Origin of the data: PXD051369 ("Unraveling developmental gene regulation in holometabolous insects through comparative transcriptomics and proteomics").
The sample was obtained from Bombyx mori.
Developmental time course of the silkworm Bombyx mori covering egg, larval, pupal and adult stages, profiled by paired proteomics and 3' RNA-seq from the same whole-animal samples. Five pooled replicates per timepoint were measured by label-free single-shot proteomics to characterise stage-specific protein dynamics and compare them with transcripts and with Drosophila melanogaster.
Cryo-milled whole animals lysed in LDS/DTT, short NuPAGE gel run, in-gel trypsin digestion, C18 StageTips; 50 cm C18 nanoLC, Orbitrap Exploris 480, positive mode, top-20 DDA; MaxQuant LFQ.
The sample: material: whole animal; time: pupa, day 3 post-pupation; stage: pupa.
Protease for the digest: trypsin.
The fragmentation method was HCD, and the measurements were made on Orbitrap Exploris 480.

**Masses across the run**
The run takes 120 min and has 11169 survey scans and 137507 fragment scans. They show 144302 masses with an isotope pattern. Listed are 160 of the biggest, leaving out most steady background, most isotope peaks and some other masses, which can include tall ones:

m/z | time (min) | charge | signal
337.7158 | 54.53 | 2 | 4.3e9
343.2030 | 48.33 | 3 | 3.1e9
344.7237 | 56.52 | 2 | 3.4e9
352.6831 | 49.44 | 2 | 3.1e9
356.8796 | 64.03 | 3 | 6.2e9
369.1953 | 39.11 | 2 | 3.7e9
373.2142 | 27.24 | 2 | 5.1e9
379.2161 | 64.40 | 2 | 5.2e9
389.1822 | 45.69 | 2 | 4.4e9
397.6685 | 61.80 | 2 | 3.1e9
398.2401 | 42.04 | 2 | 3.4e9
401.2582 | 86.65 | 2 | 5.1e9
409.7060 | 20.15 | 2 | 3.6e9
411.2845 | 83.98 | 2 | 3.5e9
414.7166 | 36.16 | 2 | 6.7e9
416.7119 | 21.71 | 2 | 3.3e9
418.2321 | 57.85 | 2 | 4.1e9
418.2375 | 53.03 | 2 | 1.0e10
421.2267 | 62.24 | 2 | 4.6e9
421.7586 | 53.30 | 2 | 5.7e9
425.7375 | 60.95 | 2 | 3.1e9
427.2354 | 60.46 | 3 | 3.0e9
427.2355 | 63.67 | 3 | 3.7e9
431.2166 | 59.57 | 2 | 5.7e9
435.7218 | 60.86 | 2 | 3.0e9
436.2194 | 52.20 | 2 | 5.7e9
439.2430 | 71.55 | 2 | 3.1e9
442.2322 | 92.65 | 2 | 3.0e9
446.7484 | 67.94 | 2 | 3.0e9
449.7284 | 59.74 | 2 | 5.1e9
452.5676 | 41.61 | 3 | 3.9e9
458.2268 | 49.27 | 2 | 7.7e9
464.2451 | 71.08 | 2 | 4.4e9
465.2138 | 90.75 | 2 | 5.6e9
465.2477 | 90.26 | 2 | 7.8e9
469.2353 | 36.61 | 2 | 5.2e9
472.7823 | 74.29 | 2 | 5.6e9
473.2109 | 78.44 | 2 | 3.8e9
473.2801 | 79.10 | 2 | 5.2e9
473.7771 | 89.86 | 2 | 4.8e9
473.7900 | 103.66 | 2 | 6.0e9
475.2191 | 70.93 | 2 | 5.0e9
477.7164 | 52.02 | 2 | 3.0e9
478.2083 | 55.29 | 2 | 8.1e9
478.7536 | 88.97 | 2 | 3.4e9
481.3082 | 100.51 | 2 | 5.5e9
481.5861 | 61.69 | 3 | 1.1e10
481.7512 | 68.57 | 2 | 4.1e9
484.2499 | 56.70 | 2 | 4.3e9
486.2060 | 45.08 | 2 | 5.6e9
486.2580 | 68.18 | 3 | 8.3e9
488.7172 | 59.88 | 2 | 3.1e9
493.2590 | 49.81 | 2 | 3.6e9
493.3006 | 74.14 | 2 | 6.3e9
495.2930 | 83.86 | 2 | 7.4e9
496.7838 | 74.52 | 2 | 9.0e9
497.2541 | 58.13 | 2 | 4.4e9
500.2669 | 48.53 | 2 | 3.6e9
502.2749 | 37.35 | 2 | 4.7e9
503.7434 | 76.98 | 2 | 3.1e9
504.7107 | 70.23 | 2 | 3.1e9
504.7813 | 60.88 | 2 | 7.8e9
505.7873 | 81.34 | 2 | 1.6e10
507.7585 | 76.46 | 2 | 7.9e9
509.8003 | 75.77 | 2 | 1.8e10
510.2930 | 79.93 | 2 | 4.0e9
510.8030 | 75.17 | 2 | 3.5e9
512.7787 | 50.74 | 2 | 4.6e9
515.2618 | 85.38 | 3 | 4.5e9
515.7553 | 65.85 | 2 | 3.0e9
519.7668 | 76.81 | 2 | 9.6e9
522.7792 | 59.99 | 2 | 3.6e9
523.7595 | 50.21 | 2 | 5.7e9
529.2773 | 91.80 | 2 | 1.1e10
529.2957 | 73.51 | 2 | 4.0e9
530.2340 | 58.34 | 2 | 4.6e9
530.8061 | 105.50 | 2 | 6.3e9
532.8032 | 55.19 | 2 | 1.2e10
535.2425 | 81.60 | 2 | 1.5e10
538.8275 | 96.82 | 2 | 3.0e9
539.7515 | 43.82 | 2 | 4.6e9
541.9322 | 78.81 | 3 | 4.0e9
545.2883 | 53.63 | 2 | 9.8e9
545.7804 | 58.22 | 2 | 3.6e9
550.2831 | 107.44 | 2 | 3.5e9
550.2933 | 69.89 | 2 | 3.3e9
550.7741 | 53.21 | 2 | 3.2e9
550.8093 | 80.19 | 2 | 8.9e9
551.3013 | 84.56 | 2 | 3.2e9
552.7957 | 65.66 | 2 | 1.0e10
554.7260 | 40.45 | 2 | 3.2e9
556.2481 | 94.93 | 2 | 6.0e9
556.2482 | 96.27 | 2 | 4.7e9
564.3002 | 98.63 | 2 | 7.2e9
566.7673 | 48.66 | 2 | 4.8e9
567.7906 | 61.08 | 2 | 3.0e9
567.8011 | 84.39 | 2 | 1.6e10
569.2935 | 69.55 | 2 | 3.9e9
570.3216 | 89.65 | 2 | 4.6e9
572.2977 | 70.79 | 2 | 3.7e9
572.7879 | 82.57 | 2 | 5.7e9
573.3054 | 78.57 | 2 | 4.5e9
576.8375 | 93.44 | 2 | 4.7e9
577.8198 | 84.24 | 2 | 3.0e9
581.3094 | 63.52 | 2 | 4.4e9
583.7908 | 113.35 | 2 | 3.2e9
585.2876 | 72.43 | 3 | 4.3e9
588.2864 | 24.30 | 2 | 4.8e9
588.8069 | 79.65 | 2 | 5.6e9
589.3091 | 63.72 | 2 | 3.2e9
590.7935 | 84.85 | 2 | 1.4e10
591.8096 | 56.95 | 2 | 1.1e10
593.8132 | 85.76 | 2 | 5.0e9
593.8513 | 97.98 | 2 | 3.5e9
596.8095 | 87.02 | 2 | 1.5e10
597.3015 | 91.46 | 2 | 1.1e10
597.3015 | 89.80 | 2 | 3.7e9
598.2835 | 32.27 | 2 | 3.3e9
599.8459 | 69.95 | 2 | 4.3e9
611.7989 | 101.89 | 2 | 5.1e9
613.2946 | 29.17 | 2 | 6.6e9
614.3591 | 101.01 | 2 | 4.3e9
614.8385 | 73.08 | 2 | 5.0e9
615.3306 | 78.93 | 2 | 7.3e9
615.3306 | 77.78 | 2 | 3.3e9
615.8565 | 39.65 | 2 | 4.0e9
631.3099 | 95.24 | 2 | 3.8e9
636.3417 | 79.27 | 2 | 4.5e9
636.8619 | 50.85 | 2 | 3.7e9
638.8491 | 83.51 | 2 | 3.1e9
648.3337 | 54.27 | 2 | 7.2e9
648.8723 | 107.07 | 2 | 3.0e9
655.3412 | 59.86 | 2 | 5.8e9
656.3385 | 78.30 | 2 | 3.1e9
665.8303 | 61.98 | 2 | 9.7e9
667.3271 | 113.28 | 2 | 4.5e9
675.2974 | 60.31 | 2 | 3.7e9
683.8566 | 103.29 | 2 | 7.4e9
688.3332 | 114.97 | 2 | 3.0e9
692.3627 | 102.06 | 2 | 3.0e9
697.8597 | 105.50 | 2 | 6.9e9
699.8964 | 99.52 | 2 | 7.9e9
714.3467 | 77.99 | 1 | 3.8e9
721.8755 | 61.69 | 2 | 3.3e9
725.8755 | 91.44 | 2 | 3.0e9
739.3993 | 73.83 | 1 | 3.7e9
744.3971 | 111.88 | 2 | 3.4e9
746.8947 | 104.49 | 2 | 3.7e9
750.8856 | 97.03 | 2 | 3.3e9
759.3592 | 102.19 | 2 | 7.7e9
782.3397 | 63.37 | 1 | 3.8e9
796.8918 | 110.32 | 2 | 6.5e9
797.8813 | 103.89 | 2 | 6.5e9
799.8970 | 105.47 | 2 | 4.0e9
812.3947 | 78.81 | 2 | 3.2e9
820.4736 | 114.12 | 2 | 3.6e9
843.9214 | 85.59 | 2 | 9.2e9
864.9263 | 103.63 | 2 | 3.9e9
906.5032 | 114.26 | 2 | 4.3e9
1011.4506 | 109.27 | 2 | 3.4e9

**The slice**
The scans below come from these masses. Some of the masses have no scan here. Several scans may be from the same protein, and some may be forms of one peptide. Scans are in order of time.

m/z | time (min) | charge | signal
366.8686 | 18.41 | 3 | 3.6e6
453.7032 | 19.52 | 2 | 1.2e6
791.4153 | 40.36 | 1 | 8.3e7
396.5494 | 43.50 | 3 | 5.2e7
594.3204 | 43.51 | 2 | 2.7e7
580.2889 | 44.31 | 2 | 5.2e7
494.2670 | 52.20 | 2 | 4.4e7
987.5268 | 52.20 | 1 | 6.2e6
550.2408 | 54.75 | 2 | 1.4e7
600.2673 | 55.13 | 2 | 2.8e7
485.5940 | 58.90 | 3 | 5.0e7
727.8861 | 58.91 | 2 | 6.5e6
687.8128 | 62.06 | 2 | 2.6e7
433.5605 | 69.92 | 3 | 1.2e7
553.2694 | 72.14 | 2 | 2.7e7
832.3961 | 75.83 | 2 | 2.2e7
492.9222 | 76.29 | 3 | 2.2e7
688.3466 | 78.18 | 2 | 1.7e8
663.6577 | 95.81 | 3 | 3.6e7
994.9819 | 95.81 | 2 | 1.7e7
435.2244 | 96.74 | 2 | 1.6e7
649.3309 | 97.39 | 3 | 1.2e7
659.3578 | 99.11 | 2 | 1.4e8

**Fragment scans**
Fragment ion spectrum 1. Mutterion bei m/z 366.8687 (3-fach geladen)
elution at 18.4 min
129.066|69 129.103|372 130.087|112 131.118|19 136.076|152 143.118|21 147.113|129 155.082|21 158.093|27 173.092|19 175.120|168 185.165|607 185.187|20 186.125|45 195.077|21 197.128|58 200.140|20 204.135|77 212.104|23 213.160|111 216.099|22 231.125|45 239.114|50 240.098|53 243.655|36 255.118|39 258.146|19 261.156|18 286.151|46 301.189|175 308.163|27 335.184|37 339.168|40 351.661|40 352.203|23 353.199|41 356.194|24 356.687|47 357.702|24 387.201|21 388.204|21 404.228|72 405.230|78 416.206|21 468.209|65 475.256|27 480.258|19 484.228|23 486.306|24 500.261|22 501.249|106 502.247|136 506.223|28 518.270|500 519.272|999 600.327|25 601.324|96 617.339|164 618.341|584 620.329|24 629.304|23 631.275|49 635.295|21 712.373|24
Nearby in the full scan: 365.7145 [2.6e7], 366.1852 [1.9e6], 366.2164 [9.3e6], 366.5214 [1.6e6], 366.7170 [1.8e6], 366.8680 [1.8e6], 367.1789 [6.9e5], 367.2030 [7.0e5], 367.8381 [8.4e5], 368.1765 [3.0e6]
Peak assignments:
* 147.113 = y1 +K
* 204.135 = y2 +G
* 301.189 = y3 +P
* 486.306 = y5 +GK
* 243.655 = y5++
* 601.324 = y6 +D
* 129.103 = y1-H2O
* 130.087 = y1-NH3
* 186.125 = y2-H2O
* 712.373 = y7-NH3
* 356.194 = y7-H2O++
* 356.687 = y7-NH3++
* 239.114 = b2-H2O
* 240.098 = b2-NH3
* 352.203 = b3-H2O
* 480.258 = b4-H2O
Shortlist:
1. QQLQDGKPGK (confidence 0.90)
Protein: Hemolymph protein 14 (HP14, I3WAD0)

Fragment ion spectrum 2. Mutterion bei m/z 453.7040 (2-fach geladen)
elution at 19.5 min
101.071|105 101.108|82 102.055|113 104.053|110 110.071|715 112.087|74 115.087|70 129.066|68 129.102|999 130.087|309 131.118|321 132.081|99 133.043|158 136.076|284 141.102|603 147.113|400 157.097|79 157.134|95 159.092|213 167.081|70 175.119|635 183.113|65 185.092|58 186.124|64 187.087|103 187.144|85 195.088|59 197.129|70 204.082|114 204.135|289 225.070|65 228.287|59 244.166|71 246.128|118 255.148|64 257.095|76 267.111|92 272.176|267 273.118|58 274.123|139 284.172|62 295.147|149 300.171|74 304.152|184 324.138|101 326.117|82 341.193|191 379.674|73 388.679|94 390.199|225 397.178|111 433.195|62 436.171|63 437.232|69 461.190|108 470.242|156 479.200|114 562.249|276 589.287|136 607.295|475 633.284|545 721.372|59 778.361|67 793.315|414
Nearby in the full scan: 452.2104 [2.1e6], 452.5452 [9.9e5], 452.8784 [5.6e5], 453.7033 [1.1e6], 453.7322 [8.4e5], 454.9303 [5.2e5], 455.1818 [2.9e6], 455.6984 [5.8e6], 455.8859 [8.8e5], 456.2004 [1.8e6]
Peak assignments:
* 147.113 = y1 +K
* 204.135 = y2 +G
* 390.199 = y4 +GE
* 562.249 = y6 +GD
* 633.284 = y7 +A
* 793.315 = y8 +C(cam)
* 274.123 = b2 +IC(cam)
* 129.102 = y1-H2O
* 130.087 = y1-NH3
* 186.124 = y2-H2O
* 187.087 = y4-NH3++
* 273.118 = y6-NH3++
* 246.128 = a2
* 101.108 = immonium K
* 102.055 = immonium E
* 133.043 = immonium C(cam)
Shortlist:
1. IC(cam)AGDGEGK (confidence 0.99)
Protein: Hemolymph protein 14 (HP14, I3WAD0)

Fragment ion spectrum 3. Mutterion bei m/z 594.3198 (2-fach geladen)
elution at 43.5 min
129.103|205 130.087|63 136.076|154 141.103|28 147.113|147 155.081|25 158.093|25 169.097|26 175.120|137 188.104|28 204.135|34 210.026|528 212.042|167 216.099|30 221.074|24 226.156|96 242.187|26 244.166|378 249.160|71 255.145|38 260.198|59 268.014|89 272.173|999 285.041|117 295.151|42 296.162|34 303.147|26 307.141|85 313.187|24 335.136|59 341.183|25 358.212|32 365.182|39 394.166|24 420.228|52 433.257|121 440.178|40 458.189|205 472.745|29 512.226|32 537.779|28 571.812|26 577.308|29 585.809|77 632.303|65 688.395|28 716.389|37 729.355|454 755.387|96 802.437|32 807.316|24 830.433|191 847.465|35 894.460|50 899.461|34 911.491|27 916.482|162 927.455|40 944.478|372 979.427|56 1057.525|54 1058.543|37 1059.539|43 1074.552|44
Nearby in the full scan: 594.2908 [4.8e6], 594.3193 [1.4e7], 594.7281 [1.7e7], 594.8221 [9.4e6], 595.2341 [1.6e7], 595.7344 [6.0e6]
Peak assignments:
* 147.113 = y1 +K
* 244.166 = y2 +P
* 358.212 = y3 +N
* 755.387 = y6 +PWN
* 911.491 = y7 +R
* 1074.552 = y8 +Y
* 537.779 = y8++
* 433.257 = b3 +IYR
* 716.389 = b5 +PW
* 830.433 = b6 +N
* 944.478 = b7 +N
* 472.745 = b7++
* 129.103 = y1-H2O
* 130.087 = y1-NH3
* 226.156 = y2-H2O
* 341.183 = y3-NH3
* 894.460 = y7-NH3
* 1057.525 = y8-NH3
* 927.455 = b7-NH3
* 249.160 = a2
* 688.395 = a5
* 802.437 = a6
* 916.482 = a7
* 585.809 = parent-NH3++
* 512.226 = int PWNN
* 136.076 = immonium Y
Shortlist:
1. IYRPWNNPK (confidence 0.99)
Protein: Hemolymph protein 14 (HP14, I3WAD0)

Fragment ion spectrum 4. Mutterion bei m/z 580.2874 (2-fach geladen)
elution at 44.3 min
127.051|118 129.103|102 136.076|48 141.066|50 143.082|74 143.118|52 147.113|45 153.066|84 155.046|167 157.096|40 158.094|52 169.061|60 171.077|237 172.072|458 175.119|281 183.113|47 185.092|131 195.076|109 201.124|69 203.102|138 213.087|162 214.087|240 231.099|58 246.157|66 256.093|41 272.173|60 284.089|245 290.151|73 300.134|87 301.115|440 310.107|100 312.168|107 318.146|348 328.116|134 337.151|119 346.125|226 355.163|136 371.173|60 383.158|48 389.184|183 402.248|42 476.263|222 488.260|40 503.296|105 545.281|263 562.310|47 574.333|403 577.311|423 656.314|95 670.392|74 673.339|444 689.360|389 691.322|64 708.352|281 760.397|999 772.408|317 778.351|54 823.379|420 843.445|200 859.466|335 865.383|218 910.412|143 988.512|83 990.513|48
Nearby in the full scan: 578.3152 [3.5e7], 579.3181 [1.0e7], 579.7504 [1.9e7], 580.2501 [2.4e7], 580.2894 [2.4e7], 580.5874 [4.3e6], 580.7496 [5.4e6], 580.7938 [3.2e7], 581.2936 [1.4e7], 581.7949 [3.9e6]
Peak assignments:
* 175.119 = y1 +R
* 402.248 = y3 +NL
* 503.296 = y4 +T
* 574.333 = y5 +A
* 689.360 = y6 +D
* 760.397 = y7 +A
* 859.466 = y8 +V
* 988.512 = y9 +E
* 172.072 = b2 +GN
* 301.115 = b3 +E
* 158.094 = y1-NH3
* 155.046 = b2-NH3
* 284.089 = b3-NH3
* 383.158 = b4-NH3
Shortlist:
1. GNEVADATNLR (confidence 0.99)
Protein: Hemolymph protein 14 (HP14, I3WAD0)

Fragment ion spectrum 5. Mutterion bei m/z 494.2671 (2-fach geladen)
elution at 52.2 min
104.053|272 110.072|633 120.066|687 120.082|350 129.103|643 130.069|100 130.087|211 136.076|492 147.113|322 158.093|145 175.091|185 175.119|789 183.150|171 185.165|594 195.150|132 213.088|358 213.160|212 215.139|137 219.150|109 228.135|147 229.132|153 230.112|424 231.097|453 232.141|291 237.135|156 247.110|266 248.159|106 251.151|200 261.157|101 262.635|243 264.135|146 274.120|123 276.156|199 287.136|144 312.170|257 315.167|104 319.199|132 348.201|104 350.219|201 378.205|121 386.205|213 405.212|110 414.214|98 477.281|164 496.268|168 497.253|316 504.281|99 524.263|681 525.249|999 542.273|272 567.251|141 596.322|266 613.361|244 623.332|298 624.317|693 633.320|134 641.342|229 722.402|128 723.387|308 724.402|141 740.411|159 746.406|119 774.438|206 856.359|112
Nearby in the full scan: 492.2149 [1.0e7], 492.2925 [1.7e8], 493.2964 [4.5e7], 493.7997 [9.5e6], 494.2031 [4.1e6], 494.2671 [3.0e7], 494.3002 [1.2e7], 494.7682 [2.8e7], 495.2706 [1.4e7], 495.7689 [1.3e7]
Peak assignments:
* 120.066 = y1 +T
* 405.212 = b3 +QYL
* 542.273 = b4 +H
* 641.342 = b5 +V
* 740.411 = b6 +V
* 230.112 = y2-H2O
* 231.097 = y2-NH3
* 274.120 = b2-H2O
* 524.263 = b4-H2O
* 525.249 = b4-NH3
* 262.635 = b4-H2O++
* 623.332 = b5-H2O
* 624.317 = b5-NH3
* 312.170 = b5-H2O++
* 722.402 = b6-H2O
* 723.387 = b6-NH3
* 264.135 = a2
* 228.135 = int VQ
* 237.135 = int HV
* 251.151 = int LH
* 350.219 = int LHV
* 414.214 = int YLH
* 110.072 = immonium H
* 136.076 = immonium Y
Shortlist:
1. QYLHVVQT (confidence 0.99)
Protein: Hemolymph protein 14 (HP14, I3WAD0)

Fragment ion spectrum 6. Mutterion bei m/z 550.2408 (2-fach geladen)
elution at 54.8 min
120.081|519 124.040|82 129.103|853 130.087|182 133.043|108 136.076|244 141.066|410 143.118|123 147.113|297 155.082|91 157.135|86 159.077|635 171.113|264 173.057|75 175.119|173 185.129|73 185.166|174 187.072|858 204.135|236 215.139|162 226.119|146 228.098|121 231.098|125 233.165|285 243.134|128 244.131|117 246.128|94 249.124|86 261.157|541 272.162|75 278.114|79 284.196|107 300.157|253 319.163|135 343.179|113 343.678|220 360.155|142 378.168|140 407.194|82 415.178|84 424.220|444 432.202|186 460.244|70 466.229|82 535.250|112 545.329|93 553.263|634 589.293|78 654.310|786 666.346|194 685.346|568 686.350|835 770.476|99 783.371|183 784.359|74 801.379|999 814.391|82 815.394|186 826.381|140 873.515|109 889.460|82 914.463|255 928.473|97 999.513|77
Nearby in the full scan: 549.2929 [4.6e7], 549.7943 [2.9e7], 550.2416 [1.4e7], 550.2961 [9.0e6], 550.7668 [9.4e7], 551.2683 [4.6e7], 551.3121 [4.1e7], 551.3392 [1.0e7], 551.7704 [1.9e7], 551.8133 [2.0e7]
Peak assignments:
* 147.113 = y1 +K
* 204.135 = y2 +G
* 319.163 = y3 +D
* 466.229 = y4 +F
* 553.263 = y5 +S
* 666.346 = y6 +I
* 826.381 = y7 +C(cam)
* 173.057 = b2 +DG
* 129.103 = y1-H2O
* 130.087 = y1-NH3
* 535.250 = y5-H2O
* 120.081 = immonium F
* 133.043 = immonium C(cam)
Shortlist:
1. DGTC(cam)ISFDGK (confidence 0.99)
Protein: Hemolymph protein 14 (HP14, I3WAD0)
Apparently also in the isolation window: GEIFTEYNK (2+), giving b2 187.072, y2 261.157, b3 300.157, y3 424.220, y5 654.310, y6 801.379, y7 914.463

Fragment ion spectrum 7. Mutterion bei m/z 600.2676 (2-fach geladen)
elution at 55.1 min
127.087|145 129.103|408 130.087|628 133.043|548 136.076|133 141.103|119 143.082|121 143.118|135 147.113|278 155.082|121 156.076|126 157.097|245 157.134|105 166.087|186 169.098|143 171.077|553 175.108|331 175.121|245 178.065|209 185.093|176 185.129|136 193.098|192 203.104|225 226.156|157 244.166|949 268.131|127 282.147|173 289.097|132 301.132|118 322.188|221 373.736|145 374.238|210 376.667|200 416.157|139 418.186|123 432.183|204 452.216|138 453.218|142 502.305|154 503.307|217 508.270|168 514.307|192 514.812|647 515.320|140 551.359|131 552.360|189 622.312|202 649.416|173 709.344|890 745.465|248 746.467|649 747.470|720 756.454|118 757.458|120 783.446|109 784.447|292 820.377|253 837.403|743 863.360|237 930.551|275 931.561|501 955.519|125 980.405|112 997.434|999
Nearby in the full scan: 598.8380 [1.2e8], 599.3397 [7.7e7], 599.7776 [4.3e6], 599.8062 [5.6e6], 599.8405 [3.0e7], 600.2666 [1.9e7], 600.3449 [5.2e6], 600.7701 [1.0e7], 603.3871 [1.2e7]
Peak assignments:
* 175.121 = y1 +R
* 322.188 = y2 +F
* 508.270 = y3 +W
* 622.312 = y4 +N
* 709.344 = y5 +S
* 837.403 = y6 +Q
* 997.434 = y7 +C(cam)
* 203.104 = b2 +TT
* 820.377 = y6-NH3
* 980.405 = y7-NH3
* 185.093 = b2-H2O
* 175.108 = a2
* 133.043 = immonium C(cam)
Shortlist:
1. TTC(cam)QSNWFR (confidence 0.99)
Protein: Hemolymph protein 14 (HP14, I3WAD0)

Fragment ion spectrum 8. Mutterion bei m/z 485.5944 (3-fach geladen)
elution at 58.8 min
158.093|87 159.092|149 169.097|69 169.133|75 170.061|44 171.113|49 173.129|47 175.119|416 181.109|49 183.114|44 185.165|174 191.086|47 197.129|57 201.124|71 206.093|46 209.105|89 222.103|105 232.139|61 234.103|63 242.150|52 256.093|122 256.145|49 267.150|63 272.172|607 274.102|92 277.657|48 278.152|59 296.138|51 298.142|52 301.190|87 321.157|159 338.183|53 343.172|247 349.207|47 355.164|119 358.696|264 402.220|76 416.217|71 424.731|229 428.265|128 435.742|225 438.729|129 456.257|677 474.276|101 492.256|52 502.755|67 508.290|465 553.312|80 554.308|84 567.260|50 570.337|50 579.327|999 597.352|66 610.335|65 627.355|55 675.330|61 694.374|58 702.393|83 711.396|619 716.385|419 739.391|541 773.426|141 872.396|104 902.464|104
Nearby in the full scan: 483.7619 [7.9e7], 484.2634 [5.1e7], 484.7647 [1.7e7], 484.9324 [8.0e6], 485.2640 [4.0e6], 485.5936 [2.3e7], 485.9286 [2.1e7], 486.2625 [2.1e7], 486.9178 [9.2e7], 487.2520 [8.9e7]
Peak assignments:
* 175.119 = y1 +R
* 338.183 = y2 +Y
* 508.290 = y4 +GI
* 579.327 = y5 +A
* 716.385 = y6 +H
* 358.696 = y6++
* 902.464 = y7 +W
* 343.172 = b3 +RGE
* 456.257 = b4 +L
* 553.312 = b5 +P
* 739.391 = b6 +W
* 438.729 = b7++ +H
* 502.755 = b9++ +AG
* 158.093 = y1-NH3
* 321.157 = y2-NH3
* 428.265 = a4
* 711.396 = a6
* 171.113 = int GI
* 181.109 = int HA-CO
* 209.105 = int HA
* 242.150 = int AGI
* 159.092 = immonium W
Shortlist:
1. RGELPWHAGIYR (confidence 0.99)
Protein: Hemolymph protein 14 (HP14, I3WAD0)

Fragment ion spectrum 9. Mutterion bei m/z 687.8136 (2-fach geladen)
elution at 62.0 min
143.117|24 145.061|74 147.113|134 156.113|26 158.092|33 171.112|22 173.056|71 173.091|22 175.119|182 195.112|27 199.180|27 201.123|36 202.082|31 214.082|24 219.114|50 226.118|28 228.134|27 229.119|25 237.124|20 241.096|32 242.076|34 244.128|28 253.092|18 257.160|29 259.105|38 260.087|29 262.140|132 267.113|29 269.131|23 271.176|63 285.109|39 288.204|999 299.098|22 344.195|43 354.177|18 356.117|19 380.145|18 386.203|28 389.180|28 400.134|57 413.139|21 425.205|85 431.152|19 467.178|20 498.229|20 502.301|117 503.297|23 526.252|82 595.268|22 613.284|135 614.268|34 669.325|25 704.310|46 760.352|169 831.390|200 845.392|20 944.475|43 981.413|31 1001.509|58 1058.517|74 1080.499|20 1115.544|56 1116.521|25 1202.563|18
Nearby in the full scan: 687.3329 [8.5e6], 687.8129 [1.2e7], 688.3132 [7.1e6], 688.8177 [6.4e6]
Peak assignments:
* 147.113 = y1 +K
* 262.140 = y2 +D
* 425.205 = y3 +Y
* 526.252 = y4 +T
* 613.284 = y5 +S
* 760.352 = y6 +F
* 831.390 = y7 +A
* 944.475 = y8 +L
* 1058.517 = y10 +GG
* 1115.544 = y11 +G
* 1202.563 = y12 +S
* 173.056 = b2 +GD
* 260.087 = b3 +S
* 431.152 = b6 +GGG
* 244.128 = y2-H2O
* 595.268 = y5-H2O
* 242.076 = b3-H2O
* 299.098 = b4-H2O
* 356.117 = b5-H2O
* 413.139 = b6-H2O
* 145.061 = a2
* 202.082 = int SGG
* 228.134 = int GGL
* 259.105 = int SGGG
* 380.145 = int TYD
* 467.178 = int STYD
Shortlist:
1. GDSGGGLAFSTYDK (confidence 0.99)
Protein: Hemolymph protein 14 (HP14, I3WAD0)

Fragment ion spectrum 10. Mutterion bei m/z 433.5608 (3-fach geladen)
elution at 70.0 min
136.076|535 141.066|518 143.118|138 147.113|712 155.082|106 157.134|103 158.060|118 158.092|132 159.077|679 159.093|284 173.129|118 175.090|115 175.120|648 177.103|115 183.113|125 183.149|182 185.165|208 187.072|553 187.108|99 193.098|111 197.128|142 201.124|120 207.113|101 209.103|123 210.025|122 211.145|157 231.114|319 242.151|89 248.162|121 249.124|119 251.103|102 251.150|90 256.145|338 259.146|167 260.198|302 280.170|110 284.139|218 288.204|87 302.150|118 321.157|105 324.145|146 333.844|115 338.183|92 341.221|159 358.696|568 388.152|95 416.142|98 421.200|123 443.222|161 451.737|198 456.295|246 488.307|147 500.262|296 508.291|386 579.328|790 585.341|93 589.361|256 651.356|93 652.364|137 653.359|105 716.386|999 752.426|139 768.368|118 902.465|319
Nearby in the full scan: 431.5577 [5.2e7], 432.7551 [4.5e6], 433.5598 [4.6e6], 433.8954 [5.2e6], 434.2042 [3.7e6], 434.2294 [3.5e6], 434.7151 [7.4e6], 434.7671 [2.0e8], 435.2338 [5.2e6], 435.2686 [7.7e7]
Relative to scan 8, the neutral mass is about 156.10 Da lighter. The peaks in common include that scan's y1, y2, y4, y5, y6, y6++ and y7. Shifted by that mass: that scan's b3 to 187.072 (b2 here).
Peak assignments:
* 175.120 = y1 +R
* 338.183 = y2 +Y
* 508.291 = y4 +GI
* 579.328 = y5 +A
* 716.386 = y6 +H
* 358.696 = y6++
* 902.465 = y7 +W
* 451.737 = y7++
* 500.262 = y8++ +P
* 333.844 = y8+++
* 187.072 = b2 +GE
* 158.092 = y1-NH3
* 321.157 = y2-NH3
* 443.222 = y7-NH3++
* 159.077 = a2
* 183.149 = int LP-CO
* 209.103 = int HA
* 211.145 = int LP
* 242.151 = int AGI
* 256.145 = int PW-CO
* 284.139 = int PW
* 324.145 = int WH
* 421.200 = int PWH
* 136.076 = immonium Y
* 159.093 = immonium W
Shortlist:
1. GELPWHAGIYR (confidence 0.99)
Protein: Hemolymph protein 14 (HP14, I3WAD0)

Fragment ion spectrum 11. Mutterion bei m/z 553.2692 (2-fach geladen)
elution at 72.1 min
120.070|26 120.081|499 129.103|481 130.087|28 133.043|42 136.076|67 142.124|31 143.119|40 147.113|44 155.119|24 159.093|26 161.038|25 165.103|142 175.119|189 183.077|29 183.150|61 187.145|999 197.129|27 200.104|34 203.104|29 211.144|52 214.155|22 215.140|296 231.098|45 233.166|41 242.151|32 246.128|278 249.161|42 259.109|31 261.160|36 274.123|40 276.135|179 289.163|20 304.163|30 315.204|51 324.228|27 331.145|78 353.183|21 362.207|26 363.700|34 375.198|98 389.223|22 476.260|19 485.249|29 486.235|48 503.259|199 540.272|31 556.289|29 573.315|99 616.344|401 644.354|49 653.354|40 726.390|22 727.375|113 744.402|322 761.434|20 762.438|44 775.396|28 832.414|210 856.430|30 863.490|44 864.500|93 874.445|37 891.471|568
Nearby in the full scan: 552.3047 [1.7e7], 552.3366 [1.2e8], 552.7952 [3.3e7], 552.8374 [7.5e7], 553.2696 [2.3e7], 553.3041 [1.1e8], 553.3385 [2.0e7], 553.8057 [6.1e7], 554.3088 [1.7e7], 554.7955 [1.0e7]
Peak assignments:
* 175.119 = y1 +R
* 476.260 = y4 +PGF
* 573.315 = y5 +P
* 644.354 = y6 +A
* 775.396 = y7 +M
* 832.414 = y8 +G
* 274.123 = b2 +C(cam)I
* 331.145 = b3 +G
* 556.289 = y5-NH3
* 133.043 = a1
* 246.128 = a2
* 120.081 = immonium F
Shortlist:
1. C(cam)IGMAPPGFR (confidence 0.99)
Protein: Hemolymph protein 14 (HP14, I3WAD0)

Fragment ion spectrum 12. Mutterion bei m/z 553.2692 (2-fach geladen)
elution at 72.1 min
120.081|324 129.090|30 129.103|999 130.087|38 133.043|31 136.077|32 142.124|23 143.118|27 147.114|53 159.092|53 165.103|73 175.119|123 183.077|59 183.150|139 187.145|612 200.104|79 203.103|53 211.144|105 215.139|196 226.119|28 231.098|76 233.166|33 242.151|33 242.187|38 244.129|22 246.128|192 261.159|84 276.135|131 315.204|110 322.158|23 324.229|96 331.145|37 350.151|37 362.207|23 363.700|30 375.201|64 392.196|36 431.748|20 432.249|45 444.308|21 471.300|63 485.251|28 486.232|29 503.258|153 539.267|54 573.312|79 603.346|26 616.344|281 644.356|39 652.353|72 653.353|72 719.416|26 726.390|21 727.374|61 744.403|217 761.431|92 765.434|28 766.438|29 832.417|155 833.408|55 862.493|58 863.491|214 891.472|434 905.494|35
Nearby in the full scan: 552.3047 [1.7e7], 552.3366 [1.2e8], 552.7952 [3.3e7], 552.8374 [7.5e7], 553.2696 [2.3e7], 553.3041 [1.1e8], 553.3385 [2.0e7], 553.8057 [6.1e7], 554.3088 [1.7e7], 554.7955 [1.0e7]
Same precursor as scan 11 and at about the same time. The peaks in common include that scan's b3, y1, y5, y6 and y8.
Peak assignments:
* 175.119 = y1 +R
* 573.312 = y5
* 644.356 = y6 +A
* 832.417 = y8 +GM
* 331.145 = b3 +C(cam)IG
* 133.043 = a1
* 246.128 = a2
* 120.081 = immonium F
Shortlist:
1. C(cam)IGMAPPGFR (confidence 0.90)
Protein: Hemolymph protein 14 (HP14, I3WAD0)

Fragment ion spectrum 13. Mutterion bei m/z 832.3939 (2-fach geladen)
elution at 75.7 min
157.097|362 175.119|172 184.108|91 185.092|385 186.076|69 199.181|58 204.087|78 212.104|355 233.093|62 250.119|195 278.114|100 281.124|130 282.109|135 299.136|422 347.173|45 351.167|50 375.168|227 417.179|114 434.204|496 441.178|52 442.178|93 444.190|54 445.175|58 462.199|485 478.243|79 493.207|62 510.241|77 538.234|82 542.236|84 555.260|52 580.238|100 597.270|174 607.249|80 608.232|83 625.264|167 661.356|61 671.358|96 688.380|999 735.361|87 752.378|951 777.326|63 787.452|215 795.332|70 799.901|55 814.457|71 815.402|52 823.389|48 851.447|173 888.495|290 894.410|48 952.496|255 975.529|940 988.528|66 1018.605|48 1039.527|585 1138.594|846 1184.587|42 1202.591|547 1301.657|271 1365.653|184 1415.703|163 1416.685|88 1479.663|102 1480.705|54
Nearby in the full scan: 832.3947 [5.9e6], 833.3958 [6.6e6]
Peak assignments:
* 175.119 = y1 +R
* 542.236 = y4 +GYM(ox)
* 752.378 = y6 +PL
* 851.447 = y7 +V
* 952.496 = y8 +T
* 1039.527 = y9 +S
* 1202.591 = y10 +Y
* 1365.653 = y11 +Y
* 185.092 = b2 +SP
* 299.136 = b3 +N
* 462.199 = b4 +Y
* 625.264 = b5 +Y
* 478.243 = y4-CH4SO
* 688.380 = y6-CH4SO
* 787.452 = y7-CH4SO
* 888.495 = y8-CH4SO
* 975.529 = y9-CH4SO
* 1138.594 = y10-CH4SO
* 1184.587 = y10-H2O
* 1301.657 = y11-CH4SO
* 1415.703 = y12-CH4SO
* 281.124 = b3-H2O
* 282.109 = b3-NH3
* 444.190 = b4-H2O
* 445.175 = b4-NH3
* 607.249 = b5-H2O
* 608.232 = b5-NH3
* 795.332 = b7-H2O
* 157.097 = a2
* 434.204 = a4
* 597.270 = a5
* 823.389 = parent-H2O++
* 184.108 = int PN-CO
* 212.104 = int PN
* 250.119 = int NY-CO
* 278.114 = int NY
* 375.168 = int PNY
* 441.178 = int NYY
* 538.234 = int PNYY
Shortlist:
1. SPNYYSTVPLGYM(ox)R (confidence 0.99)
Protein: Hemolymph protein 14 (HP14, I3WAD0)

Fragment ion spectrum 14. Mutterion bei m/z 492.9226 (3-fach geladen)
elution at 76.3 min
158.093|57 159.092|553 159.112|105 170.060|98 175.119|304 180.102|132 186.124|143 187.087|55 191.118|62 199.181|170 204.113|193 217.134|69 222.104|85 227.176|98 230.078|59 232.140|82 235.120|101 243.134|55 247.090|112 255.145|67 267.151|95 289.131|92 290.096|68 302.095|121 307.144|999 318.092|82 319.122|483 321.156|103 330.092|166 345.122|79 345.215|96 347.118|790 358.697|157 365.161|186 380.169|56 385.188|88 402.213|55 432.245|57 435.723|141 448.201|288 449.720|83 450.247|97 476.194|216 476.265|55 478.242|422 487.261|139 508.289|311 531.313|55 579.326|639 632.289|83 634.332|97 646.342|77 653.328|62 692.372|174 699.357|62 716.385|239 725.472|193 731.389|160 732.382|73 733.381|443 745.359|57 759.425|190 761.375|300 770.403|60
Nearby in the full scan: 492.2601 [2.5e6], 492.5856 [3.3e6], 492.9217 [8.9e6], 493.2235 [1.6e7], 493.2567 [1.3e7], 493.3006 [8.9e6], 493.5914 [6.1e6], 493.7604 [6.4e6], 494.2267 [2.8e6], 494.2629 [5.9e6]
Compared with scan 8, the neutral mass is about 21.98 Da heavier. Recurring here: that scan's y1, y4, y5, y6 and y6++. Shifted by that mass, divided by the ion's charge: scan 8's b4 to 478.242, b6 to 761.375, b7++ to 449.720.
Peak assignments:
* 175.119 = y1 +R
* 508.289 = y4 +GIY
* 579.326 = y5 +A
* 716.385 = y6 +H
* 358.697 = y6++
* 478.242 = b4
* 761.375 = b6 +PW
* 449.720 = b7++ +H
* 158.093 = y1-NH3
* 321.156 = y2-NH3
* 699.357 = y6-NH3
* 450.247 = a4
* 733.381 = a6
* 159.092 = immonium W
Shortlist:
1. RGELPWHAGIYR plus a sodium ion in place of a proton (+21.982 Da), site not determined (confidence 0.90)
Protein: Hemolymph protein 14 (HP14, I3WAD0)

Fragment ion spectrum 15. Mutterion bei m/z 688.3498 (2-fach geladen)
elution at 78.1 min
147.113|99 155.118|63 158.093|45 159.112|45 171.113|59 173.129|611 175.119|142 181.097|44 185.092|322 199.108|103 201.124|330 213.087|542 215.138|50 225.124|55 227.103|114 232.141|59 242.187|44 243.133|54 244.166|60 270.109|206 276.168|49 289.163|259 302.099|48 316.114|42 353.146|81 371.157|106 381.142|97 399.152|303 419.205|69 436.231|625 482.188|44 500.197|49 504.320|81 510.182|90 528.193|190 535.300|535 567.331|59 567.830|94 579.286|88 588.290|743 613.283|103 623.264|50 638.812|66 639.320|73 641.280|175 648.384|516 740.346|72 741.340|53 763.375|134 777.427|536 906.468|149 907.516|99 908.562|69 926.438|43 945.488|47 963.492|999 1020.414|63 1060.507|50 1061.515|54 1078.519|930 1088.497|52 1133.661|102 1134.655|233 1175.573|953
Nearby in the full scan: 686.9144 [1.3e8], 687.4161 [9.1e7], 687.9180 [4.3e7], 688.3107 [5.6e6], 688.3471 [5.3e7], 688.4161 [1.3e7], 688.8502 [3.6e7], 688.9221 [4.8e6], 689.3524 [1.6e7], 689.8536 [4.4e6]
Peak assignments:
* 175.119 = y1 +R
* 232.141 = y2 +G
* 289.163 = y3 +G
* 436.231 = y4 +F
* 535.300 = y5 +V
* 648.384 = y6 +L
* 777.427 = y7 +E
* 906.468 = y8 +E
* 963.492 = y9 +G
* 1078.519 = y10 +D
* 1175.573 = y11 +P
* 588.290 = y11++
* 638.812 = y12++ +T
* 201.124 = b2 +VT
* 158.093 = y1-NH3
* 419.205 = y4-NH3
* 945.488 = y9-H2O
* 1060.507 = y10-H2O
* 579.286 = y11-H2O++
* 173.129 = a2
* 171.113 = int TP-CO
* 181.097 = int TP-H2O
* 185.092 = int PD-CO
* 199.108 = int TP
* 213.087 = int PD
* 215.138 = int EL-CO
* 225.124 = int EL-H2O
* 243.133 = int EL
* 270.109 = int PDG
* 302.099 = int DGE
* 316.114 = int GEE
* 371.157 = int TPDG
* 399.152 = int PDGE
* 528.193 = int PDGEE
* 641.280 = int PDGEEL
* 1061.515 = y10-H2O M+1
Shortlist:
1. VTPDGEELVFGGR (confidence 0.99)
Protein: Hemolymph protein 14 (HP14, I3WAD0)

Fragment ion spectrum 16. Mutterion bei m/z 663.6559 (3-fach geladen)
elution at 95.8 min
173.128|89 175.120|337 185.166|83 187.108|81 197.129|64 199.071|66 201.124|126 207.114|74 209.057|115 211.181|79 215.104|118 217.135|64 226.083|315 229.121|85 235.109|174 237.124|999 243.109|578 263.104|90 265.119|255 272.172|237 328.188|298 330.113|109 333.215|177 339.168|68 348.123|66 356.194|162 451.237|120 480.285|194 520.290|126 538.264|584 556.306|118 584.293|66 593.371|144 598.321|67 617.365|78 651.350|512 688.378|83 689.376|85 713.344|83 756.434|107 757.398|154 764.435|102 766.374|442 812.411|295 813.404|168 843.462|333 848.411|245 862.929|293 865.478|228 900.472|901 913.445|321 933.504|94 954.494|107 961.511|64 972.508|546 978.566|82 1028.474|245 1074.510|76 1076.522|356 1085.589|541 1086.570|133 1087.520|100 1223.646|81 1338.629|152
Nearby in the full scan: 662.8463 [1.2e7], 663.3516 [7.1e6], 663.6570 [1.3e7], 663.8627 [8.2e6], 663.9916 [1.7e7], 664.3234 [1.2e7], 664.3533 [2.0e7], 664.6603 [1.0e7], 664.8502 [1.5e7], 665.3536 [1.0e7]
Peak assignments:
* 175.120 = y1 +R
* 451.237 = y3 +FE
* 538.264 = y4 +S
* 651.350 = y5 +I
* 766.374 = y6 +D
* 913.445 = y7 +F
* 1028.474 = y8 +D
* 862.929 = y14++
* 265.119 = b2 +TY
* 520.290 = b4 +VR
* 688.378 = b6 +PA
* 848.411 = b7 +C(cam)
* 1076.522 = b9 +LD
* 1338.629 = b11 +FD
* 237.124 = a2
Shortlist:
1. TYVRPAC(cam)LDFDISFER (confidence 0.99)
Protein: Hemolymph protein 14 (HP14, I3WAD0)
Apparently also in the isolation window: NQLESYLFSVK (2+), giving b2 243.109, y3 333.215, b3 356.194, y4 480.285, y5 593.371, y6 756.434, y7 843.462, y8 972.508, y9 1085.589

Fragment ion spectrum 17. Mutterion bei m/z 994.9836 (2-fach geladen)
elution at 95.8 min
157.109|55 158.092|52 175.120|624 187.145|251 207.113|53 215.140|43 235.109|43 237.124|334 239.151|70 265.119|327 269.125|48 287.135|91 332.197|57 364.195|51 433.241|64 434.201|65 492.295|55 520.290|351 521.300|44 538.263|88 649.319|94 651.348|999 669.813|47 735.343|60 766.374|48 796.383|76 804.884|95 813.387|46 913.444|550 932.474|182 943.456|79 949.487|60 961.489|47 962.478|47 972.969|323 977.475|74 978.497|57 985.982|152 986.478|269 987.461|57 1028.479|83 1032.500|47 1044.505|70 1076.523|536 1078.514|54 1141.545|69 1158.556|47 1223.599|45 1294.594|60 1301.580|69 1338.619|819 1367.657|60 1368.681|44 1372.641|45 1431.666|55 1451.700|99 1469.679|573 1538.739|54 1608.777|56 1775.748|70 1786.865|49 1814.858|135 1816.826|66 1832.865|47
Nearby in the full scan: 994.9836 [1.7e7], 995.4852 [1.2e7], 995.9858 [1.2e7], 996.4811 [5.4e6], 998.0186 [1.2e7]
Same neutral mass as scan 16, in a different charge state and at about the same time. Shared peaks include that scan's b9, b11, y1, y4, y5, y6, y7 and y8.
Peak assignments:
* 175.120 = y1 +R
* 538.263 = y4 +SFE
* 651.348 = y5 +I
* 766.374 = y6 +D
* 913.444 = y7 +F
* 1028.479 = y8 +D
* 1141.545 = y9 +L
* 1301.580 = y10 +C(cam)
* 1469.679 = y12 +PA
* 735.343 = y12++
* 813.387 = y13++ +R
* 265.119 = b2 +TY
* 520.290 = b4 +VR
* 961.489 = b8
* 1076.523 = b9 +D
* 1223.599 = b10 +F
* 1338.619 = b11 +D
* 669.813 = b11++
* 1451.700 = b12 +I
* 1538.739 = b13 +S
* 1814.858 = b15 +FE
* 157.109 = y1-H2O
* 158.092 = y1-NH3
* 287.135 = y2-NH3
* 434.201 = y3-NH3
* 804.884 = y13-NH3++
* 237.124 = a2
* 492.295 = a4
* 985.982 = parent-H2O++
* 986.478 = parent-NH3++
* 207.113 = int SF-CO
* 235.109 = int SF
Shortlist:
1. TYVRPAC(cam)LDFDISFER (confidence 0.99)
Protein: Hemolymph protein 14 (HP14, I3WAD0)

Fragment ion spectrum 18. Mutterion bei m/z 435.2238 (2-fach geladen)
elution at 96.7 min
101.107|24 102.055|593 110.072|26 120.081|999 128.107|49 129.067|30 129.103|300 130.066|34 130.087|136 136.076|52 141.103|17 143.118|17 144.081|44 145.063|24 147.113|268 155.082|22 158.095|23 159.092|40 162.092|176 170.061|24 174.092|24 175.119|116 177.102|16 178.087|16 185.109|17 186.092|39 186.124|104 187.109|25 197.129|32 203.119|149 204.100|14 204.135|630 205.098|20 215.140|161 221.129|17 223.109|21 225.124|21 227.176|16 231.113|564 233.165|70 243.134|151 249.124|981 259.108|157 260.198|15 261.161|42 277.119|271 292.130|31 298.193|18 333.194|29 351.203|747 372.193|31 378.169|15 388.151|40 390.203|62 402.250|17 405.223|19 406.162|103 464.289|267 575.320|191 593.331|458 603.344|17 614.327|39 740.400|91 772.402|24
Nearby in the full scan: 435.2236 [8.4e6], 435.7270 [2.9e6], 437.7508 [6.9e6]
Peak assignments:
* 147.113 = y1 +K
* 593.331 = y5
* 740.400 = y6 +F
* 277.119 = b2 +EF
* 390.203 = b3 +L
* 129.103 = y1-H2O
* 130.087 = y1-NH3
* 575.320 = y5-H2O
* 259.108 = b2-H2O
* 372.193 = b3-H2O
* 102.055 = a1
* 249.124 = a2
* 233.165 = int FL-CO
* 261.161 = int FL
* 101.107 = immonium K
* 120.081 = immonium F
Shortlist:
1. EFLGEFK (confidence 0.45)
2. EFLEGFK (confidence 0.05)
Protein: RNA-directed DNA polymerase (A0A8R2R277), if the peptide is right

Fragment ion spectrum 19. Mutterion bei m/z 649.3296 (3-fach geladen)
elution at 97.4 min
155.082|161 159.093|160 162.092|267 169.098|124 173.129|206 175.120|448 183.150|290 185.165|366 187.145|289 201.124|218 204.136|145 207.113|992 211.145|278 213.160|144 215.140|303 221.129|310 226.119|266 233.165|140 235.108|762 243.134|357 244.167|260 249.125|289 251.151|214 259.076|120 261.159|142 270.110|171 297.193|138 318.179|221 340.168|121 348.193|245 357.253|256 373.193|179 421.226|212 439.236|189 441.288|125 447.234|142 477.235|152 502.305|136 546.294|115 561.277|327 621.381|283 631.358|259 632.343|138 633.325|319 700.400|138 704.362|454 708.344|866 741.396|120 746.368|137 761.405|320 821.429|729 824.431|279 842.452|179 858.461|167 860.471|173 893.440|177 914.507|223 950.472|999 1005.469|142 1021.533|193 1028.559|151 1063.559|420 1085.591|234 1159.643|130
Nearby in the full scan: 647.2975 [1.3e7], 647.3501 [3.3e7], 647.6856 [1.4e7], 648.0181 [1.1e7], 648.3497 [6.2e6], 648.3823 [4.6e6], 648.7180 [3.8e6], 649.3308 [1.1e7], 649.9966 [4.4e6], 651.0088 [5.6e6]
Peak assignments: no ion series assigned
Shortlist: unidentified

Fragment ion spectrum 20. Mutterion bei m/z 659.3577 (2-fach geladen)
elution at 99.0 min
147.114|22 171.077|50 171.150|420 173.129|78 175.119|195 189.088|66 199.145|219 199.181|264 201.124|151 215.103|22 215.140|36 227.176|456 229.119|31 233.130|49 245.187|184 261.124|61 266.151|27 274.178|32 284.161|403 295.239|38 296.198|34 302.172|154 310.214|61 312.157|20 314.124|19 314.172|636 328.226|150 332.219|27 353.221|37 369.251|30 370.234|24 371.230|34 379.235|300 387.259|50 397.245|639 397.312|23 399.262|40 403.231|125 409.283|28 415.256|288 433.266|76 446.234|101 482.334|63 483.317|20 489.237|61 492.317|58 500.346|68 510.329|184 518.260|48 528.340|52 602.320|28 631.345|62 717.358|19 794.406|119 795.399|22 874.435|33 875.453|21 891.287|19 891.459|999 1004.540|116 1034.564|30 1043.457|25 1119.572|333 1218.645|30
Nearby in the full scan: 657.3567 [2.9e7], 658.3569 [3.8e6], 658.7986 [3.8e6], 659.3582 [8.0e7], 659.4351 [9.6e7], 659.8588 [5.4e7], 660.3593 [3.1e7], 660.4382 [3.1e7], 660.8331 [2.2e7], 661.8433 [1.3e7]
Peak assignments:
* 175.119 = y1 +R
* 403.231 = y3 +ID
* 518.260 = y4 +D
* 631.345 = y5 +I
* 794.406 = y6 +Y
* 891.459 = y7 +P
* 446.234 = y7++
* 1004.540 = y8 +L
* 1119.572 = y9 +D
* 1218.645 = y10 +V
* 199.145 = b2 +VV
* 314.172 = b3 +D
* 874.435 = y7-NH3
* 171.150 = a2
* 201.124 = int DL-CO
* 215.103 = int VD
* 229.119 = int DL
* 233.130 = int PY-CO
* 261.124 = int PY
* 489.237 = int DLPY
* 602.320 = int PYIDI
Shortlist:
1. VVDLPYIDIDR (confidence 0.99)
Protein: Hemolymph protein 14 (HP14, I3WAD0)

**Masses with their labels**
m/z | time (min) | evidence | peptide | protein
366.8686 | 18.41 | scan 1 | QQLQDGKPGK | HP14
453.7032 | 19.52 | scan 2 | IC(cam)AGDGEGK | HP14
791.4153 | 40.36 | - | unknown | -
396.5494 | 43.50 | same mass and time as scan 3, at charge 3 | IYRPWNNPK | HP14
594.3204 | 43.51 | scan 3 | IYRPWNNPK | HP14
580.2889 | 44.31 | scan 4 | GNEVADATNLR | HP14
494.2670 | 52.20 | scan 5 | QYLHVVQT | HP14
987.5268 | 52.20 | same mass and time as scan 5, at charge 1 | QYLHVVQT | HP14
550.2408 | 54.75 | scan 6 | DGTC(cam)ISFDGK | HP14
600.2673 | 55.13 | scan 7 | TTC(cam)QSNWFR | HP14
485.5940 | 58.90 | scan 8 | RGELPWHAGIYR | HP14
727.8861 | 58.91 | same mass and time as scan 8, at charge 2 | RGELPWHAGIYR | HP14
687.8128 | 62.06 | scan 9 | GDSGGGLAFSTYDK | HP14
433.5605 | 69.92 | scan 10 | GELPWHAGIYR | HP14
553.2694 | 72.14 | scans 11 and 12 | C(cam)IGMAPPGFR | HP14
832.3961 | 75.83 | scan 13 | SPNYYSTVPLGYM(ox)R | HP14
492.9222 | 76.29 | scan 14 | RGELPWHAGIYR with a sodium ion in place of a proton (+21.982 Da); the site is not settled | HP14
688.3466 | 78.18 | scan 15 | VTPDGEELVFGGR | HP14
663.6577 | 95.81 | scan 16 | TYVRPAC(cam)LDFDISFER | HP14
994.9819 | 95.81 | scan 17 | TYVRPAC(cam)LDFDISFER | HP14
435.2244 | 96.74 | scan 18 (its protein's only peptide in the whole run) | EFLGEFK (only a guess) | RNA-directed DNA polymerase (A0A8R2R277), if the peptide is right (rests on one peptide)
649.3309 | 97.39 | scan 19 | unknown | -
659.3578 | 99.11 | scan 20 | VVDLPYIDIDR | HP14

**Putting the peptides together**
- Scans 1, 2, 3, 4, 5, 6, 7, 8, 9, 10, 11, 12, 13, 14, 15, 16, 17 and 20: 15 peptides of Hemolymph protein 14 (HP14, I3WAD0). These scans cover residues 91-100, 121-129, 161-171, 368-381, 400-412, 416-427, 474-482, 524-549, 568-588, 596-604, 609-622 and 663-670 of its 670 residues.